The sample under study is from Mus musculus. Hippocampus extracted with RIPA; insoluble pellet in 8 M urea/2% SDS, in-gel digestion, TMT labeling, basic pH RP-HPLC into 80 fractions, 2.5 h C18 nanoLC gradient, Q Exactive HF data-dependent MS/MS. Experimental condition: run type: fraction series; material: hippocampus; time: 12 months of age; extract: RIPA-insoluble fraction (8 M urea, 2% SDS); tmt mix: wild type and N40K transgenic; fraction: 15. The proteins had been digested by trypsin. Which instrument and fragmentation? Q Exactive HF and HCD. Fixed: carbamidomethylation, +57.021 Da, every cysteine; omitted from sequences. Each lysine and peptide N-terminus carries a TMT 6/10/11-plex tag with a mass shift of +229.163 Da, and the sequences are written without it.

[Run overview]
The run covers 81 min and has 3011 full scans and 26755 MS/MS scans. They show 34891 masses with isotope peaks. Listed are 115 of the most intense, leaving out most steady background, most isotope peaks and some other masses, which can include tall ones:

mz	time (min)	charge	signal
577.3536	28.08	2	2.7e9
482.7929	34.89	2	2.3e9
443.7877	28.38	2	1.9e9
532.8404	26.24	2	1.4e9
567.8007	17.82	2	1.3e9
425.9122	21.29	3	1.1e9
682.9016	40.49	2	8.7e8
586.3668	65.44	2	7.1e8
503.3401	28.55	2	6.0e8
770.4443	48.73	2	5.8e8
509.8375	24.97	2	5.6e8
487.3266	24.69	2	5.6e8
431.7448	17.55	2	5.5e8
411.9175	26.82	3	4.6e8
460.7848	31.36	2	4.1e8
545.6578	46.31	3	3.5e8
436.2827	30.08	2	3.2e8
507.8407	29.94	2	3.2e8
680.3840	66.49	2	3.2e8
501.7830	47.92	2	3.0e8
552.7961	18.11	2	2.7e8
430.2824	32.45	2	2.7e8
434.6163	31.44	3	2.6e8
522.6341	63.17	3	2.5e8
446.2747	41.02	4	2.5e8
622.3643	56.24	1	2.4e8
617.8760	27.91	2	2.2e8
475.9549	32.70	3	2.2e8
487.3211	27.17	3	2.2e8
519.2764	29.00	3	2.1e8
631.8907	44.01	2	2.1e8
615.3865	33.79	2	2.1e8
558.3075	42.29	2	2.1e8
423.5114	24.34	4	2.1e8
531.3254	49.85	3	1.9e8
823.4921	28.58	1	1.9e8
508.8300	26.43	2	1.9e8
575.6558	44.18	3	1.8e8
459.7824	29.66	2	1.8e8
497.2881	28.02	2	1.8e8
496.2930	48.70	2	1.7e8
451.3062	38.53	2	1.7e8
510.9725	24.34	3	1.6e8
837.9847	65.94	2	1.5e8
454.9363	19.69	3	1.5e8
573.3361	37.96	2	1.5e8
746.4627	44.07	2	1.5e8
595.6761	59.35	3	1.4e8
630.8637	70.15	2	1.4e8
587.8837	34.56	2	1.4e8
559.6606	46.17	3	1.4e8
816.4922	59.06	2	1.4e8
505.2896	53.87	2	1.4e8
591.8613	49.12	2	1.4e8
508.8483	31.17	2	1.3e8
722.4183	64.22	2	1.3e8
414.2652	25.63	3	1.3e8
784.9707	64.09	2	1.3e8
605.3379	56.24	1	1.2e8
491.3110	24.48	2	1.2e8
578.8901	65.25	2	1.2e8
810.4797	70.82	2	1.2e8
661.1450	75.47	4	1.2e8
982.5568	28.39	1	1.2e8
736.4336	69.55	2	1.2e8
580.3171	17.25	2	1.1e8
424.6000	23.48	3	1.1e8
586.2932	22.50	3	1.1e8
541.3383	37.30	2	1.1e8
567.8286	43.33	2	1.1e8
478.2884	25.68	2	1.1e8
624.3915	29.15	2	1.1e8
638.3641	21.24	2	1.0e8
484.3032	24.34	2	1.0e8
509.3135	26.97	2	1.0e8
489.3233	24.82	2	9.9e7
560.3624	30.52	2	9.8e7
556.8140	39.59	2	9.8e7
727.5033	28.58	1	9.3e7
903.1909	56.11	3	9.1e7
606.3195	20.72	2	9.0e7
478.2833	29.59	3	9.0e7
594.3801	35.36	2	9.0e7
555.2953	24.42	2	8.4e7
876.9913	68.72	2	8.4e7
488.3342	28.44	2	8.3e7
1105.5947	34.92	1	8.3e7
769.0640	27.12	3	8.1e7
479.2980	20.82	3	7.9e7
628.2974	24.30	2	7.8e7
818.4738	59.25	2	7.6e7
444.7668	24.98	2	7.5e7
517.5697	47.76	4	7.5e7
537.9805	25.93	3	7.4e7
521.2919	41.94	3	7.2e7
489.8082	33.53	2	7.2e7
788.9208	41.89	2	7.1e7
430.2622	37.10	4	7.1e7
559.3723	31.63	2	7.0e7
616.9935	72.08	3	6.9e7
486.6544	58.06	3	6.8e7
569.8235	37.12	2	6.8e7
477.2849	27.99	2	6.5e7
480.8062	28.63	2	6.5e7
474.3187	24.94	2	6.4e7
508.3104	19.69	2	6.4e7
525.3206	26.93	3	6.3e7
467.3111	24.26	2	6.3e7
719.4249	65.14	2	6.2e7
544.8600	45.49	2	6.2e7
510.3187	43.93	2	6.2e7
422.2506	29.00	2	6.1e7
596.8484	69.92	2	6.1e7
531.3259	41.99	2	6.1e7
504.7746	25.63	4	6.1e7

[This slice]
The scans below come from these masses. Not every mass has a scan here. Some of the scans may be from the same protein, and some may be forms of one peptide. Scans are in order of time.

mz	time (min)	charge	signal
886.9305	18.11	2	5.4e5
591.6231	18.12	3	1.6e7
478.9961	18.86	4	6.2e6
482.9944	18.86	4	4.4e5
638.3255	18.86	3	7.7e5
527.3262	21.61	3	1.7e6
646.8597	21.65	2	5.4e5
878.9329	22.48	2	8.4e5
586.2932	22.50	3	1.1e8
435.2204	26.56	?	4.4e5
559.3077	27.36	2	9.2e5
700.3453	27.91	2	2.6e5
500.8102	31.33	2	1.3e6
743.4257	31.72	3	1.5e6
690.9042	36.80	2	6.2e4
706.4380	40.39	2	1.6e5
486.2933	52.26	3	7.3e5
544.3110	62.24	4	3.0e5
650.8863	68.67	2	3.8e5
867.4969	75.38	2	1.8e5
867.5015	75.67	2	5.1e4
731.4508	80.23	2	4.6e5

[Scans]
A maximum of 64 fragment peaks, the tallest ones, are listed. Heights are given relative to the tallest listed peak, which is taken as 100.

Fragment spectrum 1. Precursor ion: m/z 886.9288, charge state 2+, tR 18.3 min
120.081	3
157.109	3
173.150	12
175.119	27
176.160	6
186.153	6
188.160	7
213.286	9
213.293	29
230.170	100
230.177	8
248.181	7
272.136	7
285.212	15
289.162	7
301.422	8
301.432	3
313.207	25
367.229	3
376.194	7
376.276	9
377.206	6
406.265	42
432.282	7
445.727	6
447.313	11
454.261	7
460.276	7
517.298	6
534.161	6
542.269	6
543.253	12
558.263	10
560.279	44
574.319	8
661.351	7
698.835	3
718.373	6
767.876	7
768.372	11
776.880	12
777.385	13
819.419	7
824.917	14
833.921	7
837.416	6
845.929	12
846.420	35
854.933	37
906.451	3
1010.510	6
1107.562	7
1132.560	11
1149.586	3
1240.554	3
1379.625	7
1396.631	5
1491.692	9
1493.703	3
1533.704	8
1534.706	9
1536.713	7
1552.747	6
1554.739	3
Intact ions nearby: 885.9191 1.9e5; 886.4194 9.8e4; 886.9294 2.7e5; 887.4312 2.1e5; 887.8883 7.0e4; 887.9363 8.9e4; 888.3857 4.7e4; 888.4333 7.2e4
Leading candidate: M[Oxidation]FGGSGTSSRPSSNR
Assignment confidence: 90%
Peak annotations: 175.119 y1, 289.162 y2, 376.194 y3, 560.279 y5, 445.727 y8^2+, 698.835 y14^2+, 377.206 b1, 157.109 y1-18, 272.136 y2-17, 542.269 y5-18, 543.253 y5-17, 1379.625 y14-17, 460.276 b2-64, 517.298 b3-64, 574.319 b4-64, 661.351 b5-64, 718.373 b6-64, 819.419 b7-64, 906.451 b8-64, 1149.586 b10-64, 854.933 p-64^2+, 120.081 F immonium, 230.170 intact tag

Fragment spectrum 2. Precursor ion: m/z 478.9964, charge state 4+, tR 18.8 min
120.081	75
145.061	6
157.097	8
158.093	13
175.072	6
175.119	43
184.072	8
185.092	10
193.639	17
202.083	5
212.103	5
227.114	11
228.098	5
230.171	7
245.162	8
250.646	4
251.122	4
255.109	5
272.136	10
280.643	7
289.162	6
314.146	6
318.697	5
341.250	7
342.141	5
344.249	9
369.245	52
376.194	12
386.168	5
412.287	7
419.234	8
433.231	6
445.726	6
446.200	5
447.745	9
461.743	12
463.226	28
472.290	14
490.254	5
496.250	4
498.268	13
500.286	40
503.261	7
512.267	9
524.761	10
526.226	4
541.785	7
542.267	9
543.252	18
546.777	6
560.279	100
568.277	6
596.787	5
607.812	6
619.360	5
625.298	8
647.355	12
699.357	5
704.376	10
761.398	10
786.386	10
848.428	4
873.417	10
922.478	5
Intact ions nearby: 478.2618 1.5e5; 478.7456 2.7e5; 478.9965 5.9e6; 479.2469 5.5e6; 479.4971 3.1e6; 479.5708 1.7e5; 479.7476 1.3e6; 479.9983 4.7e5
Compared with scan 1, the neutral mass is about 140.11 Da heavier. The peaks in common include that scan's y1, y2, y3, y5 and y8^2+.
Leading candidate: RMFGGSGTSSRPSSNR
Assignment confidence: 99%
Peak annotations: 175.119 y1, 289.162 y2, 376.194 y3, 463.226 y4, 560.279 y5, 280.643 y5^2+, 445.726 y8^2+, 496.250 y9^2+, 524.761 y10^2+, 568.277 y11^2+, 596.787 y12^2+, 625.298 y13^2+, 193.639 b1^2+, 433.231 b6^2+, 922.478 b7, 461.743 b7^2+, 512.267 b8^2+, 158.093 y1-17, 272.136 y2-17, 446.200 y4-17, 543.252 y5-17, 699.357 y6-17, 786.386 y7-17, 873.417 y8-17, 500.286 b2-17, 250.646 b2-17^2+, 647.355 b3-17, 704.376 b4-17, 761.398 b5-17, 848.428 b6-17, 503.261 b8-18^2+, 546.777 b9-18^2+, 145.061 internal-GS, 157.097 internal-PS-28, 175.072 internal-SS, 184.072 internal-SN-18, 185.092 internal-PS, 202.083 internal-SN, 386.168 internal-PSSN, 120.081 F immonium, 230.171 intact tag

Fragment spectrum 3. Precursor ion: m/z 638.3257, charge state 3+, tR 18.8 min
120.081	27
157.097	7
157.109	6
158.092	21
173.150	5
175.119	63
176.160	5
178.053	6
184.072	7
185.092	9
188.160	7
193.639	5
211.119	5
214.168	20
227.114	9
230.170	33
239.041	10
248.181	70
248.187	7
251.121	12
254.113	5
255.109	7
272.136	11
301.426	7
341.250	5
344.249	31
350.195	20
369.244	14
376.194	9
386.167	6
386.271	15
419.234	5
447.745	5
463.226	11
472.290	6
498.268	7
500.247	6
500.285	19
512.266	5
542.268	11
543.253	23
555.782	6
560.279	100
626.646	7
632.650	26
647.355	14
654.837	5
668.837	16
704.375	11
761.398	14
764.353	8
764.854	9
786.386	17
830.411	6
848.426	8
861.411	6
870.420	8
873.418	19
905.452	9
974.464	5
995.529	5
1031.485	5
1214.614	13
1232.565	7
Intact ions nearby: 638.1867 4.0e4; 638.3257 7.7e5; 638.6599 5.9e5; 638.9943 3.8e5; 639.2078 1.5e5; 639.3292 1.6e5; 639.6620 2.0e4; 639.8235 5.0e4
Same neutral mass as scan 2, at another charge and at about the same time. Shared peaks include that scan's b1^2+, b8^2+, y1, y3, y4 and y5.
Leading candidate: RMFGGSGTSSRPSSNR
Assignment confidence: 90%
Peak annotations: 175.119 y1, 376.194 y3, 463.226 y4, 560.279 y5, 764.353 y15^2+, 386.271 b1, 193.639 b1^2+, 512.266 b8^2+, 555.782 b9^2+, 157.109 y1-18, 158.092 y1-17, 272.136 y2-17, 542.268 y5-18, 543.253 y5-17, 786.386 y7-17, 873.418 y8-17, 974.464 y9-17, 1031.485 y10-17, 1232.565 y13-17, 500.285 b2-17, 647.355 b3-17, 704.375 b4-17, 761.398 b5-17, 848.426 b6-17, 905.452 b7-17, 668.837 b11-17^2+, 861.411 b15-17^2+, 632.650 p-17^3+, 157.097 internal-PS-28, 185.092 internal-PS, 386.167 internal-PSSN, 120.081 F immonium, 230.170 intact tag, 764.854 y15^2+ M+1

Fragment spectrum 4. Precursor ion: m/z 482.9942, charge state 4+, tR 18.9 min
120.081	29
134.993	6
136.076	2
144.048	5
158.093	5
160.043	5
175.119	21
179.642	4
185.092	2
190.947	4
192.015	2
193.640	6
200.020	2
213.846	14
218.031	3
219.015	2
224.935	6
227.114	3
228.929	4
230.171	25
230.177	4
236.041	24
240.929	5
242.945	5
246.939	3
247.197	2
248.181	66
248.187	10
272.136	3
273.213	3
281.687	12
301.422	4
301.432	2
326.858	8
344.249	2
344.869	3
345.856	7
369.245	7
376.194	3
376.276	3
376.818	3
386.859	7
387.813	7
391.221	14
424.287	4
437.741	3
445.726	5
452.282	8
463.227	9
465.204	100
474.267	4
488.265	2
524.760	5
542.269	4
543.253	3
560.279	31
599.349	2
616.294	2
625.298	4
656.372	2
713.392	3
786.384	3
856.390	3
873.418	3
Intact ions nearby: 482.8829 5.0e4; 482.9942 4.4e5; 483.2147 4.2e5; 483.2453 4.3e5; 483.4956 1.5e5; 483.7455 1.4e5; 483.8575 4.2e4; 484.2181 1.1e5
Compared with scan 2, this peptide measures about 15.99 Da heavier. Recurring here: scan 2's b1^2+, y1, y3, y4, y5, y8^2+, y10^2+ and y13^2+.
Leading candidate: RM[Oxidation]FGGSGTSSRPSSNR
Assignment confidence: 99%
Peak annotations: 175.119 y1, 376.194 y3, 463.227 y4, 560.279 y5, 445.726 y8^2+, 524.760 y10^2+, 625.298 y13^2+, 193.640 b1^2+, 158.093 y1-17, 272.136 y2-17, 542.269 y5-18, 543.253 y5-17, 786.384 y7-17, 873.418 y8-17, 616.294 y13-18^2+, 120.081 F immonium, 230.171 intact tag

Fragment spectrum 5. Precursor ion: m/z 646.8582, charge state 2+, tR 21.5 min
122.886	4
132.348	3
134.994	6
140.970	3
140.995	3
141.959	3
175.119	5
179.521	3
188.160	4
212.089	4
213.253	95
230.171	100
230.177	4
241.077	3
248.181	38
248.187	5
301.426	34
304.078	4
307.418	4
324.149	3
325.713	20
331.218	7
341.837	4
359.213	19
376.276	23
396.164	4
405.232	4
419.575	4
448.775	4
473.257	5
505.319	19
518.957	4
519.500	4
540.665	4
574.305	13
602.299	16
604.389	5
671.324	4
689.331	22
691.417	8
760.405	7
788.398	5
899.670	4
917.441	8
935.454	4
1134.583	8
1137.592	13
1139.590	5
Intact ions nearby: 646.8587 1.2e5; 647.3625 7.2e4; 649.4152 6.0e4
Leading candidate: ENESVEK
Assignment confidence: 99%
Peak annotations: 376.276 y1, 505.319 y2, 604.389 y3, 691.417 y4, 359.213 b1, 473.257 b2, 602.299 b3, 689.331 b4, 788.398 b5, 917.441 b6, 671.324 b4-18, 331.218 a1, 574.305 a3, 760.405 a5, 230.171 intact tag

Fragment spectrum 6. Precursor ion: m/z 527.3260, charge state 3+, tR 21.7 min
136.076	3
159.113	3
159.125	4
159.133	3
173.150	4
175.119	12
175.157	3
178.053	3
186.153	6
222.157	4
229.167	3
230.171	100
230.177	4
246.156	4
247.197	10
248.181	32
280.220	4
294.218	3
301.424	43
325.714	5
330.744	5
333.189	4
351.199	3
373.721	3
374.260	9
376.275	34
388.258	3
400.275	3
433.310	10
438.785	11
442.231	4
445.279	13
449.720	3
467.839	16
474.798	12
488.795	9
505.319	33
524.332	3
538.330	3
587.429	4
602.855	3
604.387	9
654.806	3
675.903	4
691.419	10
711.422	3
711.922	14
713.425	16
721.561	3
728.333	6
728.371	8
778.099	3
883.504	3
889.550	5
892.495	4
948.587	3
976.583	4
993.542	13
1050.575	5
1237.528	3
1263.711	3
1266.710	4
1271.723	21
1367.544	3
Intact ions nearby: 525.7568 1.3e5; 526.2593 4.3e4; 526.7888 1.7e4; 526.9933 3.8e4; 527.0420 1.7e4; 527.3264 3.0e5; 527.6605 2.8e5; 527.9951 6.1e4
Leading candidate: KTSNSVEK
Assignment confidence: 99%
Peak annotations: 376.275 y1, 505.319 y2, 604.387 y3, 691.419 y4, 892.495 y6, 993.542 y7, 587.429 b1, 294.218 b1^2+, 388.258 b3^2+, 889.550 b4, 445.279 b4^2+, 976.583 b5, 488.795 b5^2+, 538.330 b6^2+, 602.855 b7^2+, 948.587 a5, 230.171 intact tag

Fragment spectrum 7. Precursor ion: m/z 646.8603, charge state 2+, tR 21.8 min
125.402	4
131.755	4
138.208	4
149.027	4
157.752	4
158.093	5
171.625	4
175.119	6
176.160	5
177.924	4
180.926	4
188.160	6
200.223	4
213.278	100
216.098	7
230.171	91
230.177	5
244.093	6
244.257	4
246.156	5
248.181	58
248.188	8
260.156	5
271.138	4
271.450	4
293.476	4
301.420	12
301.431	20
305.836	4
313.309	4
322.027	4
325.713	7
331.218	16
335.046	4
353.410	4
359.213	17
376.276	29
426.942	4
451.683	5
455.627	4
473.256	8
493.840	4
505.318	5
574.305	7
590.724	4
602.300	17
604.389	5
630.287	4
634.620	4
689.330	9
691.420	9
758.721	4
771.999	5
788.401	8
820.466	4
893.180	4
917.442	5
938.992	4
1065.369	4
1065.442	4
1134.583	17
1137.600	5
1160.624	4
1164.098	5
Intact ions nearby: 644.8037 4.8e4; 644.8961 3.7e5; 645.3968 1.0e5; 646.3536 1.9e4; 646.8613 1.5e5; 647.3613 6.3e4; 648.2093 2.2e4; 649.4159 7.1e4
Same precursor as scan 5 and at about the same time. The peaks in common include scan 5's b3, b4, b5, b6, y1, y2, y3 and y4.
Leading candidate: ENESVEK
Assignment confidence: 99%
Peak annotations: 376.276 y1, 505.318 y2, 604.389 y3, 691.420 y4, 820.466 y5, 359.213 b1, 473.256 b2, 602.300 b3, 689.330 b4, 788.401 b5, 917.442 b6, 331.218 a1, 574.305 a3, 230.171 intact tag

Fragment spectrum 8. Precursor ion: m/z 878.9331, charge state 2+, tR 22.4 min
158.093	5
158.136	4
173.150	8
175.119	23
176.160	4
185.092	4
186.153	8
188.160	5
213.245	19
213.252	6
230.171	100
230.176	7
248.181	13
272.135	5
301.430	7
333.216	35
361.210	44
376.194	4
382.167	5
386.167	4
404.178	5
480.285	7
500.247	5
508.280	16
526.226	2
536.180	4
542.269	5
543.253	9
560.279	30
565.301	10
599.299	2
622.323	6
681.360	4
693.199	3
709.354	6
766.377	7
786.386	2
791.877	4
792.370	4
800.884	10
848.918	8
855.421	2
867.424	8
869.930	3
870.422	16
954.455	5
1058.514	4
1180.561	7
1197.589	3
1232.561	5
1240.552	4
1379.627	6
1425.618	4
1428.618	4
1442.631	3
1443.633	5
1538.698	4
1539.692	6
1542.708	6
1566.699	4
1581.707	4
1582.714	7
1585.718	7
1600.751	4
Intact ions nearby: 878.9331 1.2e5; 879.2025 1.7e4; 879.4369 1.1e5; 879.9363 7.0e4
Against scan 1, this peptide measures about 15.99 Da lighter. Shared peaks include that scan's y1, y3 and y5. Shifted by that mass: that scan's b1 to 361.210.
Leading candidate: MFGGSGTSSRPSSNR
Assignment confidence: 99%
Peak annotations: 175.119 y1, 376.194 y3, 560.279 y5, 361.210 b1, 508.280 b2, 565.301 b3, 622.323 b4, 709.354 b5, 766.377 b6, 867.424 b7, 954.455 b8, 1197.589 b10, 599.299 b10^2+, 791.877 b14^2+, 158.093 y1-17, 272.135 y2-17, 542.269 y5-18, 543.253 y5-17, 786.386 y7-17, 1232.561 y13-17, 1379.627 y14-17, 1180.561 b10-17, 333.216 a1, 480.285 a2, 681.360 a5, 869.930 p-18^2+, 870.422 p-17^2+, 185.092 internal-PS, 386.167 internal-PSSN, 230.171 intact tag

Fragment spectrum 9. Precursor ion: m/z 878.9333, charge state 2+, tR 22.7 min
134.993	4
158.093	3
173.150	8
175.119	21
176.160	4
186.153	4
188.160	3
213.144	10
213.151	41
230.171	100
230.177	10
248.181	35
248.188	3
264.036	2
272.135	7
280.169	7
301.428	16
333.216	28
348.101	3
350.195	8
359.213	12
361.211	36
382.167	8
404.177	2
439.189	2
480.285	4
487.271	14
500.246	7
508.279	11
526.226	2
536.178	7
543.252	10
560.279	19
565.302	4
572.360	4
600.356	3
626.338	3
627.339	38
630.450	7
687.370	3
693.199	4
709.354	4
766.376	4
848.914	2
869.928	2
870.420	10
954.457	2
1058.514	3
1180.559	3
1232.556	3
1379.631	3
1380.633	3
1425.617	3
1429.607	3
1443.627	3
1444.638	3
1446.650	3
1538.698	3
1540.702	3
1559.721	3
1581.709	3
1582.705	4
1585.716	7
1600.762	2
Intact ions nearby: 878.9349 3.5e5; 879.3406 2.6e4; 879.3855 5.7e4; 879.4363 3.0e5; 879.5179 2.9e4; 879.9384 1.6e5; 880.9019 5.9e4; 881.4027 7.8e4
The same precursor as scan 8 and at about the same time. Recurring here: that scan's b1, b2, b3, b5, b6, b8, y1 and y5.
Leading candidate: MFGGSGTSSRPSSNR
Assignment confidence: 99%
Peak annotations: 175.119 y1, 560.279 y5, 361.211 b1, 508.279 b2, 565.302 b3, 709.354 b5, 766.376 b6, 954.457 b8, 158.093 y1-17, 272.135 y2-17, 543.252 y5-17, 1232.556 y13-17, 1379.631 y14-17, 1180.559 b10-17, 333.216 a1, 480.285 a2, 869.928 p-18^2+, 870.420 p-17^2+, 230.171 intact tag, 1380.633 y14-17 M+1

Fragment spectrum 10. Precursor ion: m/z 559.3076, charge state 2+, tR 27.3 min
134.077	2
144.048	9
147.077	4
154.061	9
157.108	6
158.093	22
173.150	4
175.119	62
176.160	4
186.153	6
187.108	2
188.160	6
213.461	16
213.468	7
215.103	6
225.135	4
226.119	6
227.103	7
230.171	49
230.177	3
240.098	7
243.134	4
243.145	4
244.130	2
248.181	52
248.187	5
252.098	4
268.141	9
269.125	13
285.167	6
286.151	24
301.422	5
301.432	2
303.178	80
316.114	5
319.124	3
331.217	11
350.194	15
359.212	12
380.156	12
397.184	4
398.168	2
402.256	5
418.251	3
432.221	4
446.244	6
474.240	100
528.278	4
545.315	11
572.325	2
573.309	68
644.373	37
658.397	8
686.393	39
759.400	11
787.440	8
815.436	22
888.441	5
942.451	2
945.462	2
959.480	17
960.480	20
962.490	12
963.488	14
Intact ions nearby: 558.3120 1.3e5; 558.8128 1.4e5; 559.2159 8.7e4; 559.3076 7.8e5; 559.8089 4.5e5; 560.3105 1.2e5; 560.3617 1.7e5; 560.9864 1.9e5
Leading candidate: EDVLEQR
Assignment confidence: 99%
Peak annotations: 175.119 y1, 303.178 y2, 432.221 y3, 644.373 y5, 759.400 y6, 359.212 b1, 474.240 b2, 573.309 b3, 686.393 b4, 815.436 b5, 157.108 y1-18, 158.093 y1-17, 285.167 y2-18, 286.151 y2-17, 528.278 y4-17, 331.217 a1, 446.244 a2, 658.397 a4, 787.440 a5, 187.108 internal-DV-28, 215.103 internal-DV, 243.134 internal-LE, 230.171 intact tag

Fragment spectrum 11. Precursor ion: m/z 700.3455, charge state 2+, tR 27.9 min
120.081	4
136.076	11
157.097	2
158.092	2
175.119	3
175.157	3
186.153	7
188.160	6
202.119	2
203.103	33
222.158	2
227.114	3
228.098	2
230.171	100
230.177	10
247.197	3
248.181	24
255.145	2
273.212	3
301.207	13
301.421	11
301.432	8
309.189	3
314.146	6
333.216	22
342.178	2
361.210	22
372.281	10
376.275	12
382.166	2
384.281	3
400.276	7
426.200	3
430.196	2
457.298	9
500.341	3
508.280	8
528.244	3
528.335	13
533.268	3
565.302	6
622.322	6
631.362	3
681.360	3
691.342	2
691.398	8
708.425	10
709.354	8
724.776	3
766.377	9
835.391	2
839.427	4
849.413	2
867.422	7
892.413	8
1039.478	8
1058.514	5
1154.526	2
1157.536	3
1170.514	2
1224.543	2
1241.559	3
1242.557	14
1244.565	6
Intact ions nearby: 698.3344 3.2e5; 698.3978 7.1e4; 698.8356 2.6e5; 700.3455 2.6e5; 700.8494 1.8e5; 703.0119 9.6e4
Compared with scan 8, the neutral mass is about 357.18 Da lighter. Shared peaks include that scan's b1, b2, b3, b4, b5, b6 and b7. Moved by the same mass: that scan's y5 to 203.103 (y2 here).
Leading candidate: MFGGSGTSSRPS
Assignment confidence: 99%
Peak annotations: 203.103 y2, 533.268 y5, 691.342 y7, 835.391 y9, 892.413 y10, 1039.478 y11, 361.210 b1, 508.280 b2, 565.302 b3, 622.322 b4, 709.354 b5, 766.377 b6, 867.422 b7, 342.178 y3-17, 849.413 b7-18, 333.216 a1, 681.360 a5, 839.427 a7, 120.081 F immonium, 230.171 intact tag

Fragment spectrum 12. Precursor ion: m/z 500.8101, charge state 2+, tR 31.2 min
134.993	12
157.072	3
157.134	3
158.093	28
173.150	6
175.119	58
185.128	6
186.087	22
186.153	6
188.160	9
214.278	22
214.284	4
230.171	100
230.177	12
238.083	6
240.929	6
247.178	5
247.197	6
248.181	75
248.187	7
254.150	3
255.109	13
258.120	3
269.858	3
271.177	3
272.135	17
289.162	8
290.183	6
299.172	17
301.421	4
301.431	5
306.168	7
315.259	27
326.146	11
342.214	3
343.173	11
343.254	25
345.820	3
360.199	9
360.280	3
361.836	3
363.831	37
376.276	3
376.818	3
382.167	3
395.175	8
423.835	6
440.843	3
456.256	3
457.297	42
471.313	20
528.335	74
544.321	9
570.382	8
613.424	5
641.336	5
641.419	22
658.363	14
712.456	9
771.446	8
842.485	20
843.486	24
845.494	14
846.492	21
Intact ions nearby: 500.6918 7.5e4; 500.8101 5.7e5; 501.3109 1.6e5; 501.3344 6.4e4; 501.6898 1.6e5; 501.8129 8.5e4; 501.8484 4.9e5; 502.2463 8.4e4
Leading candidate: LNAIANR
Assignment confidence: 99%
Peak annotations: 175.119 y1, 289.162 y2, 360.199 y3, 544.321 y5, 658.363 y6, 343.254 b1, 457.297 b2, 528.335 b3, 641.419 b4, 712.456 b5, 158.093 y1-17, 272.135 y2-17, 343.173 y3-17, 456.256 y4-17, 641.336 y6-17, 315.259 a1, 613.424 a4, 299.172 internal-NAI, 230.171 intact tag

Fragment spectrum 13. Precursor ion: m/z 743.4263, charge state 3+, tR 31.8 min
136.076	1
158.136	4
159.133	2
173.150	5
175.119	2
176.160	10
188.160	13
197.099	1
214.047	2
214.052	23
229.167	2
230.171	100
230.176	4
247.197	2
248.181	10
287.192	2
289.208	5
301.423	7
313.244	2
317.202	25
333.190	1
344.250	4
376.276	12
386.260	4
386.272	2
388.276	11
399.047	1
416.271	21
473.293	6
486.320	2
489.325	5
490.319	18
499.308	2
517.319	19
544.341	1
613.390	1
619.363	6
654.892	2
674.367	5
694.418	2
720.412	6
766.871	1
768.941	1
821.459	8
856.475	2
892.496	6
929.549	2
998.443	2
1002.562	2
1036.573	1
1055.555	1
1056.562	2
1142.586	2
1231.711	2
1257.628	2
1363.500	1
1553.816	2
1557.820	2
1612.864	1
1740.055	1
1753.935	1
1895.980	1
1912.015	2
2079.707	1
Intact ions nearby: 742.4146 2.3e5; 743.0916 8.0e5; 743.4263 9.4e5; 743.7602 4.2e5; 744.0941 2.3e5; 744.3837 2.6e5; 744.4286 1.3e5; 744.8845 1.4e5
Leading candidate: SVTPKNSYATTENK picked at isotope +1
Assignment confidence: 90%
Not ruled out: SVTPKN[Deamidated]SYATTENK (10%)
The extra dalton could be deamidation or an isotope peak.
Peak annotations, assuming the first: 376.276 y1, 490.319 y2, 619.363 y3, 720.412 y4, 821.459 y5, 892.496 y6, 1055.555 y7, 1142.586 y8, 317.202 b1, 416.271 b2, 517.319 b3, 486.320 b5^2+, 473.293 y2-17, 499.308 b3-18, 289.208 a1, 388.276 a2, 489.325 a3, 136.076 Y immonium, 230.171 intact tag, 1056.562 y7 M+1

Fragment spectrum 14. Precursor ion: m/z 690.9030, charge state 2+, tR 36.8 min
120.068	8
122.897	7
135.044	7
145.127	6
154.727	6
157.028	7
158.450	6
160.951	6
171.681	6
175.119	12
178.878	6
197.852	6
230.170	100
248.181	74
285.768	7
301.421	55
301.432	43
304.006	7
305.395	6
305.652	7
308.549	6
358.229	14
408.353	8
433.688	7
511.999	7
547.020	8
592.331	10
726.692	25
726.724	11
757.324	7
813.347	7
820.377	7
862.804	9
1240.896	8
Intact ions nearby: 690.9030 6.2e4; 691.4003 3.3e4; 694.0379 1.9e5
Leading candidate: unassigned

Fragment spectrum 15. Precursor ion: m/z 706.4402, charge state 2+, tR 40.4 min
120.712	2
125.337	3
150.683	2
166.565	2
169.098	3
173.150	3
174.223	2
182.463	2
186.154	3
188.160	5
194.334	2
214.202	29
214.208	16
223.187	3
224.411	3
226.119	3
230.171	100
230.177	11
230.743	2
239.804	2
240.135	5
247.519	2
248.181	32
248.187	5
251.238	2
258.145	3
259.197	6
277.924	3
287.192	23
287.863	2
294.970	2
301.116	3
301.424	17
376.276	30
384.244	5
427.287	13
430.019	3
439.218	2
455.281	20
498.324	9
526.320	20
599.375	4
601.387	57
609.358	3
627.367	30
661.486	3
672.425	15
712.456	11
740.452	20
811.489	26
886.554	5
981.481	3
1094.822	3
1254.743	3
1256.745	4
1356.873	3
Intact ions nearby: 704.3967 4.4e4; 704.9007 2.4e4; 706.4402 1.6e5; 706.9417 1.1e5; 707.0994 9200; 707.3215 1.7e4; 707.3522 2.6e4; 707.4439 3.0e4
Leading candidate: GPAATLAPQK
Assignment confidence: 99%
Peak annotations: 376.276 y1, 601.387 y3, 672.425 y4, 886.554 y6, 287.192 b1, 384.244 b2, 455.281 b3, 526.320 b4, 627.367 b5, 740.452 b6, 811.489 b7, 609.358 b5-18, 259.197 a1, 427.287 a3, 498.324 a4, 599.375 a5, 712.456 a6, 169.098 internal-PA, 226.119 internal-PQ, 240.135 internal-PAA, 230.171 intact tag

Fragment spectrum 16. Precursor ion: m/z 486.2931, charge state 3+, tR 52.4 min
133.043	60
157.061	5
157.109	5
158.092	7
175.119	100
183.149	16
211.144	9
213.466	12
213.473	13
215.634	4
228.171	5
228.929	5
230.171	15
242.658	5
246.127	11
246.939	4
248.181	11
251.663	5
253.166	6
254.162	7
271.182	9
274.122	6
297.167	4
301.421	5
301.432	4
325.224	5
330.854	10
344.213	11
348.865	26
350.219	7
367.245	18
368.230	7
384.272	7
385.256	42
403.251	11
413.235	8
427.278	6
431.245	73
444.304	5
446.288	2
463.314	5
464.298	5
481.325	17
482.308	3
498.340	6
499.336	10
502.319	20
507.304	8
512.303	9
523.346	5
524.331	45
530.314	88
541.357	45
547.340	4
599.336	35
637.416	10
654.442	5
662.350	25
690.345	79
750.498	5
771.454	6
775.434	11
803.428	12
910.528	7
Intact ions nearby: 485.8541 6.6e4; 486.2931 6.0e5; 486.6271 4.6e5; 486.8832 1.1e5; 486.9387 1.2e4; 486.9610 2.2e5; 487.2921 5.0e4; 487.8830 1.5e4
Leading candidate: NSVCIIPLRR
Assignment confidence: 99%
Peak annotations: 175.119 y1, 444.304 y3, 541.357 y4, 271.182 y4^2+, 654.442 y5, 344.213 b1, 431.245 b2, 530.314 b3, 690.345 b4, 803.428 b5, 157.109 y1-18, 158.092 y1-17, 427.278 y3-17, 523.346 y4-18, 524.331 y4-17, 637.416 y5-17, 750.498 y6-17, 910.528 y7-17, 413.235 b2-18, 512.303 b3-18, 403.251 a2, 502.319 a3, 662.350 a4, 775.434 a5, 183.149 internal-IP-28, 211.144 internal-IP, 246.127 internal-CI-28, 274.122 internal-CI, 367.245 internal-PLR, 133.043 C(cam) immonium, 230.171 intact tag

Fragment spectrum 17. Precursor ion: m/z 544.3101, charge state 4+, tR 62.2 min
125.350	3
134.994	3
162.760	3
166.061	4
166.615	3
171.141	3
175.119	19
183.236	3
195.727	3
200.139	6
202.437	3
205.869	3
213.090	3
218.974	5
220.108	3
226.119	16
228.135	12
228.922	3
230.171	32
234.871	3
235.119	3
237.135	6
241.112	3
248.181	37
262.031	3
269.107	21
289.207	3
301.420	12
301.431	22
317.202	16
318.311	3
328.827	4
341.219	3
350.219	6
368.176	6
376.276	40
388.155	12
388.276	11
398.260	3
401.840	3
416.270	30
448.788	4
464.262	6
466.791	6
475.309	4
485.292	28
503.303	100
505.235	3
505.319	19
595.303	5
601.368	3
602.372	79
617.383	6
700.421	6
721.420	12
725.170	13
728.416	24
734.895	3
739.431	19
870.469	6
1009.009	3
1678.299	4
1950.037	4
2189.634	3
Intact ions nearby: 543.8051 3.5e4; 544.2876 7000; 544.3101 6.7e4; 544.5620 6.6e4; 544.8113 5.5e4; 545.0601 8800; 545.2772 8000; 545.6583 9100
Leading candidate: SVSPQLNLVHMHPEK
Assignment confidence: 99%
Peak annotations: 376.276 y1, 505.319 y2, 602.372 y3, 739.431 y4, 870.469 y5, 317.202 b1, 416.270 b2, 503.303 b3, 728.416 b5, 721.420 y4-18, 398.260 b2-18, 485.292 b3-18, 289.207 a1, 388.276 a2, 475.309 a3, 700.421 a5, 200.139 internal-LN-28, 226.119 internal-PQ, 228.135 internal-LN, 235.119 internal-HP, 237.135 internal-VH, 241.112 internal-HM-28, 269.107 internal-HM, 341.219 internal-LNL, 350.219 internal-LVH, 368.176 internal-VHM, 464.262 internal-NLVH, 505.235 internal-VHMH, 230.171 intact tag

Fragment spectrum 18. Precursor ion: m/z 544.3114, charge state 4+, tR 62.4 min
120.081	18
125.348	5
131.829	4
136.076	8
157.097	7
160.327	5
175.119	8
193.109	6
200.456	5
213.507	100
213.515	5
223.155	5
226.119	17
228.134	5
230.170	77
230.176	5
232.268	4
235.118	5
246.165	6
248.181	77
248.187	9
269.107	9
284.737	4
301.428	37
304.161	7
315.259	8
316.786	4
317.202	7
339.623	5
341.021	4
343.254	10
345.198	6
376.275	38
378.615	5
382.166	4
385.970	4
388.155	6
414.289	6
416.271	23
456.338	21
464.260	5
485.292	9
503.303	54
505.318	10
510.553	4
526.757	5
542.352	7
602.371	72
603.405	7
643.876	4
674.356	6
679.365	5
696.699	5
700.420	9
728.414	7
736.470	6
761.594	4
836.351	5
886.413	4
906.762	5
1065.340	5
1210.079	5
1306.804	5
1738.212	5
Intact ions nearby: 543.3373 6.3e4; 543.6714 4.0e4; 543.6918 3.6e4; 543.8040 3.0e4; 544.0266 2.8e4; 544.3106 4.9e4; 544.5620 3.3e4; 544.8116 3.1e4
The same precursor as scan 17 and at about the same time. Shared peaks include scan 17's b1, b2, b3, b5, y1, y2 and y3.
Leading candidate: SVSPQLNLVHMHPEK
Assignment confidence: 99%
Peak annotations: 376.275 y1, 505.318 y2, 602.371 y3, 317.202 b1, 416.271 b2, 503.303 b3, 728.414 b5, 485.292 b3-18, 643.876 b10-18^2+, 700.420 a5, 464.260 internal-NLVH, 230.170 intact tag

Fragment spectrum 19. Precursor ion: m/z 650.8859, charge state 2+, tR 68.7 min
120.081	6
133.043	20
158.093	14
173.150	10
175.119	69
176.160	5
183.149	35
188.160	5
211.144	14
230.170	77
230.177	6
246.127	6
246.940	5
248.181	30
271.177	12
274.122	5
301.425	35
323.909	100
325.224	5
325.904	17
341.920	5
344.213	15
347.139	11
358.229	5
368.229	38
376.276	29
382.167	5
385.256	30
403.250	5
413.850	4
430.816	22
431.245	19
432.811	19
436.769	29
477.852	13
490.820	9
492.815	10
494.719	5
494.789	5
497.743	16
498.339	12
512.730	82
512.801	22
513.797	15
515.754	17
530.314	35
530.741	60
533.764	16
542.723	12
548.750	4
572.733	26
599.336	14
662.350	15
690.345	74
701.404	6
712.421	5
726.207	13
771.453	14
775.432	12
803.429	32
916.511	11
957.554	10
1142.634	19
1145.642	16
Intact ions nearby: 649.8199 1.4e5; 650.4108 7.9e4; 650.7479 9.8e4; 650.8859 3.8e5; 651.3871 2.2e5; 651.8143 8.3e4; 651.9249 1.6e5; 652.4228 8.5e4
Against scan 16, this peptide measures about 156.10 Da lighter. Shared peaks include that scan's b1, b2, b3, b4, b5 and y1. Moved by the same mass: scan 16's y4 to 385.256 (y3 here), y5 to 498.339 (y4 here).
Leading candidate: NSVCIIPLR
Assignment confidence: 99%
Peak annotations: 175.119 y1, 385.256 y3, 498.339 y4, 771.453 y6, 957.554 y8, 344.213 b1, 431.245 b2, 530.314 b3, 690.345 b4, 803.429 b5, 916.511 b6, 158.093 y1-17, 271.177 y2-17, 368.229 y3-17, 403.250 a2, 662.350 a4, 775.432 a5, 347.139 internal-SVC, 133.043 C(cam) immonium, 230.170 intact tag

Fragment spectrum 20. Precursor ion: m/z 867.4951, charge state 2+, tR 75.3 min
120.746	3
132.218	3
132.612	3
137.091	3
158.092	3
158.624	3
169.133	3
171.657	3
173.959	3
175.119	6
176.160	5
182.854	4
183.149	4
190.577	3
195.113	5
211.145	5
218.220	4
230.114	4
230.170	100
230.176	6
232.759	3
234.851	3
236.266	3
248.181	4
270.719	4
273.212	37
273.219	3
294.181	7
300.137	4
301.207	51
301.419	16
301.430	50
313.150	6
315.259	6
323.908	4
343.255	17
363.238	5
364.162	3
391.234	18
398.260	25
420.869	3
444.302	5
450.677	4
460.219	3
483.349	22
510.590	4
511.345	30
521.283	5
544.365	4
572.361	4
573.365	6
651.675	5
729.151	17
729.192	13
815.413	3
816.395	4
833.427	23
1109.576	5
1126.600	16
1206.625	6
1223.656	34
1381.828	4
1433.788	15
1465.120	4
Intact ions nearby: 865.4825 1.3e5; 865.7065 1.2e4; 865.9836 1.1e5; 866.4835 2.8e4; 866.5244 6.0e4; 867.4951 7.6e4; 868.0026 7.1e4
Leading candidate: APLPPPVPSQFQAR
Assignment confidence: 75%
Peak annotations: 175.119 y1, 521.283 y4, 833.427 y7, 1126.600 y10, 1223.656 y11, 1433.788 y13, 301.207 b1, 398.260 b2, 511.345 b3, 158.092 y1-17, 815.413 y7-18, 816.395 y7-17, 1109.576 y10-17, 1206.625 y11-17, 273.212 a1, 483.349 a3, 183.149 internal-PL-28, 195.113 internal-PP, 211.145 internal-PL, 294.181 internal-PPV, 313.150 internal-PSQ, 391.234 internal-PPPV, 460.219 internal-PSQF, 230.170 intact tag

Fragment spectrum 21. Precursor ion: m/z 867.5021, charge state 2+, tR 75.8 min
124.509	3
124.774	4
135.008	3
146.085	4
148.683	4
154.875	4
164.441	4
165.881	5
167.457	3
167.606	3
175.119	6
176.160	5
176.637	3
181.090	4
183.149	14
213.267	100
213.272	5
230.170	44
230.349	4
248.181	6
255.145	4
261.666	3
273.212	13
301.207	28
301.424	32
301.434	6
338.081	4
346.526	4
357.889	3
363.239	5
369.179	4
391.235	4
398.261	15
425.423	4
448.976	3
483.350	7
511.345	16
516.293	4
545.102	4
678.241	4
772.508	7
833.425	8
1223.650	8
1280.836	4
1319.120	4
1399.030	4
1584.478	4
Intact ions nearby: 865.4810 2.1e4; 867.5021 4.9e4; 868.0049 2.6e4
Leading candidate: APLPPPVPSQFQAR
Assignment confidence: 65%
Peak annotations: 175.119 y1, 833.425 y7, 1223.650 y11, 301.207 b1, 398.261 b2, 511.345 b3, 273.212 a1, 483.350 a3, 391.235 internal-PPPV, 230.170 intact tag

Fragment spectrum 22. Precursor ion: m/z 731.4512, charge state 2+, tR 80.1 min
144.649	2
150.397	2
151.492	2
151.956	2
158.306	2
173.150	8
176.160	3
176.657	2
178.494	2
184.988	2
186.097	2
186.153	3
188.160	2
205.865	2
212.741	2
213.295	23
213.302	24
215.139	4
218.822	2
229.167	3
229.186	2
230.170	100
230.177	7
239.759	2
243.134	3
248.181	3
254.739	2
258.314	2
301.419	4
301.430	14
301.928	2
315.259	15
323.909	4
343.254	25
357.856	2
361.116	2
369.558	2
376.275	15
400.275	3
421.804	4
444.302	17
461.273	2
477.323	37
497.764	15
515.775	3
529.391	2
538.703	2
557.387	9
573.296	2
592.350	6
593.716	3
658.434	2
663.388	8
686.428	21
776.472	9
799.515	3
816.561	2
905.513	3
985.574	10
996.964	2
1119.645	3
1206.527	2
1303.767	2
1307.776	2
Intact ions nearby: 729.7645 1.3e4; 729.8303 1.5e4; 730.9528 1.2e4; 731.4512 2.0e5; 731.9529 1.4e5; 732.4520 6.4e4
Leading candidate: LTLELADTK
Assignment confidence: 99%
Peak annotations: 376.275 y1, 477.323 y2, 592.350 y3, 663.388 y4, 776.472 y5, 905.513 y6, 1119.645 y8, 343.254 b1, 444.302 b2, 557.387 b3, 686.428 b4, 799.515 b5, 985.574 b7, 315.259 a1, 529.391 a3, 658.434 a4, 230.170 intact tag

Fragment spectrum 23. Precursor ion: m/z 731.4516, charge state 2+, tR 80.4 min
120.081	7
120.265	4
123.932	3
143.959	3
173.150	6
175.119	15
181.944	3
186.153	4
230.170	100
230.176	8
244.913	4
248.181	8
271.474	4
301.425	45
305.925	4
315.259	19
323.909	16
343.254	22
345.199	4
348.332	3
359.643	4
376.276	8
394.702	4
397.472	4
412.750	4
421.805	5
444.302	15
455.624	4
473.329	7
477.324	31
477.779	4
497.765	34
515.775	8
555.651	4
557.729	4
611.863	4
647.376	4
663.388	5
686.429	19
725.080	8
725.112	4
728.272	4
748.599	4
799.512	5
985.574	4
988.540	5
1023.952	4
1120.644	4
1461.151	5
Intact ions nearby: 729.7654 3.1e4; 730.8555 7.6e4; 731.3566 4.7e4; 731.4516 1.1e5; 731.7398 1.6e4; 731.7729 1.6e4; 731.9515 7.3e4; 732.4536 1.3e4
The same precursor as scan 22 and at about the same time. The peaks in common include that scan's b1, b2, b4, b5, b7, y1, y2 and y4.
Leading candidate: LTLELADTK
Assignment confidence: 99%
Peak annotations: 376.276 y1, 477.324 y2, 663.388 y4, 343.254 b1, 444.302 b2, 686.429 b4, 799.512 b5, 985.574 b7, 315.259 a1, 230.170 intact tag

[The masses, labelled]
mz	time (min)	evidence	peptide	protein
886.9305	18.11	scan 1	M[Oxidation]FGGSGTSSRPSSNR	Vim
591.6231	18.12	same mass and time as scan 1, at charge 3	M[Oxidation]FGGSGTSSRPSSNR	Vim
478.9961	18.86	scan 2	RMFGGSGTSSRPSSNR	Vim
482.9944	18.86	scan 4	RM[Oxidation]FGGSGTSSRPSSNR	Vim
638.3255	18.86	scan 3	RMFGGSGTSSRPSSNR	Vim
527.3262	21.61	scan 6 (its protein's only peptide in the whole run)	KTSNSVEK	a variant or close relative of Bcas1 (rests on one peptide)
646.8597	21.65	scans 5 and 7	ENESVEK	Unc80
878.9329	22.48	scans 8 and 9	MFGGSGTSSRPSSNR	Vim
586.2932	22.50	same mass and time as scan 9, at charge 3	MFGGSGTSSRPSSNR	Vim
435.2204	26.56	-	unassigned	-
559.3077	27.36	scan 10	EDVLEQR	Rrp9
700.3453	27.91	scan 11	MFGGSGTSSRPS	Vim
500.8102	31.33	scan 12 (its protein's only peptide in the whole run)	LNAIANR	Mtmr6 (rests on one peptide)
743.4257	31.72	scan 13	SVTPKNSYATTENK picked at isotope +1	Baiap2
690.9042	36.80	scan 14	unassigned	-
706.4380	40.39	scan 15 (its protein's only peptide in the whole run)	GPAATLAPQK	Wars2 (rests on one peptide)
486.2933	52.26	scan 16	NSVCIIPLRR	Rrp9
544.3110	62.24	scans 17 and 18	SVSPQLNLVHMHPEK	Unc80
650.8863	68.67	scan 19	NSVCIIPLR	Rrp9
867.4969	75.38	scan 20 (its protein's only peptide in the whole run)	APLPPPVPSQFQAR (uncertain)	Vgf, if the peptide is right (rests on one peptide)
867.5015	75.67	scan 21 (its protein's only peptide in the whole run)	APLPPPVPSQFQAR (uncertain)	Vgf, if the peptide is right (rests on one peptide)
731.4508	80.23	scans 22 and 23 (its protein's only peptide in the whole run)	LTLELADTK	Pibf1 (rests on one peptide)

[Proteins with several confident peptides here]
- Scans 1, 2, 3, 4, 8, 9 and 11: 3 peptides of Vimentin (Vim, P20152). These scans cover residues 13-28 of its 466 residues.
- Scans 5, 7, 17 and 18: 2 peptides of Protein unc-80 homolog (Unc80, Q8BLN6). These scans cover residues 704-710 and 2135-2149 of its 3326 residues.
- Scans 10, 16 and 19: 3 peptides of U3 small nucleolar RNA-interacting protein 2 (Rrp9, Q91WM3). These scans cover residues 114-120 and 457-466 of its 475 residues.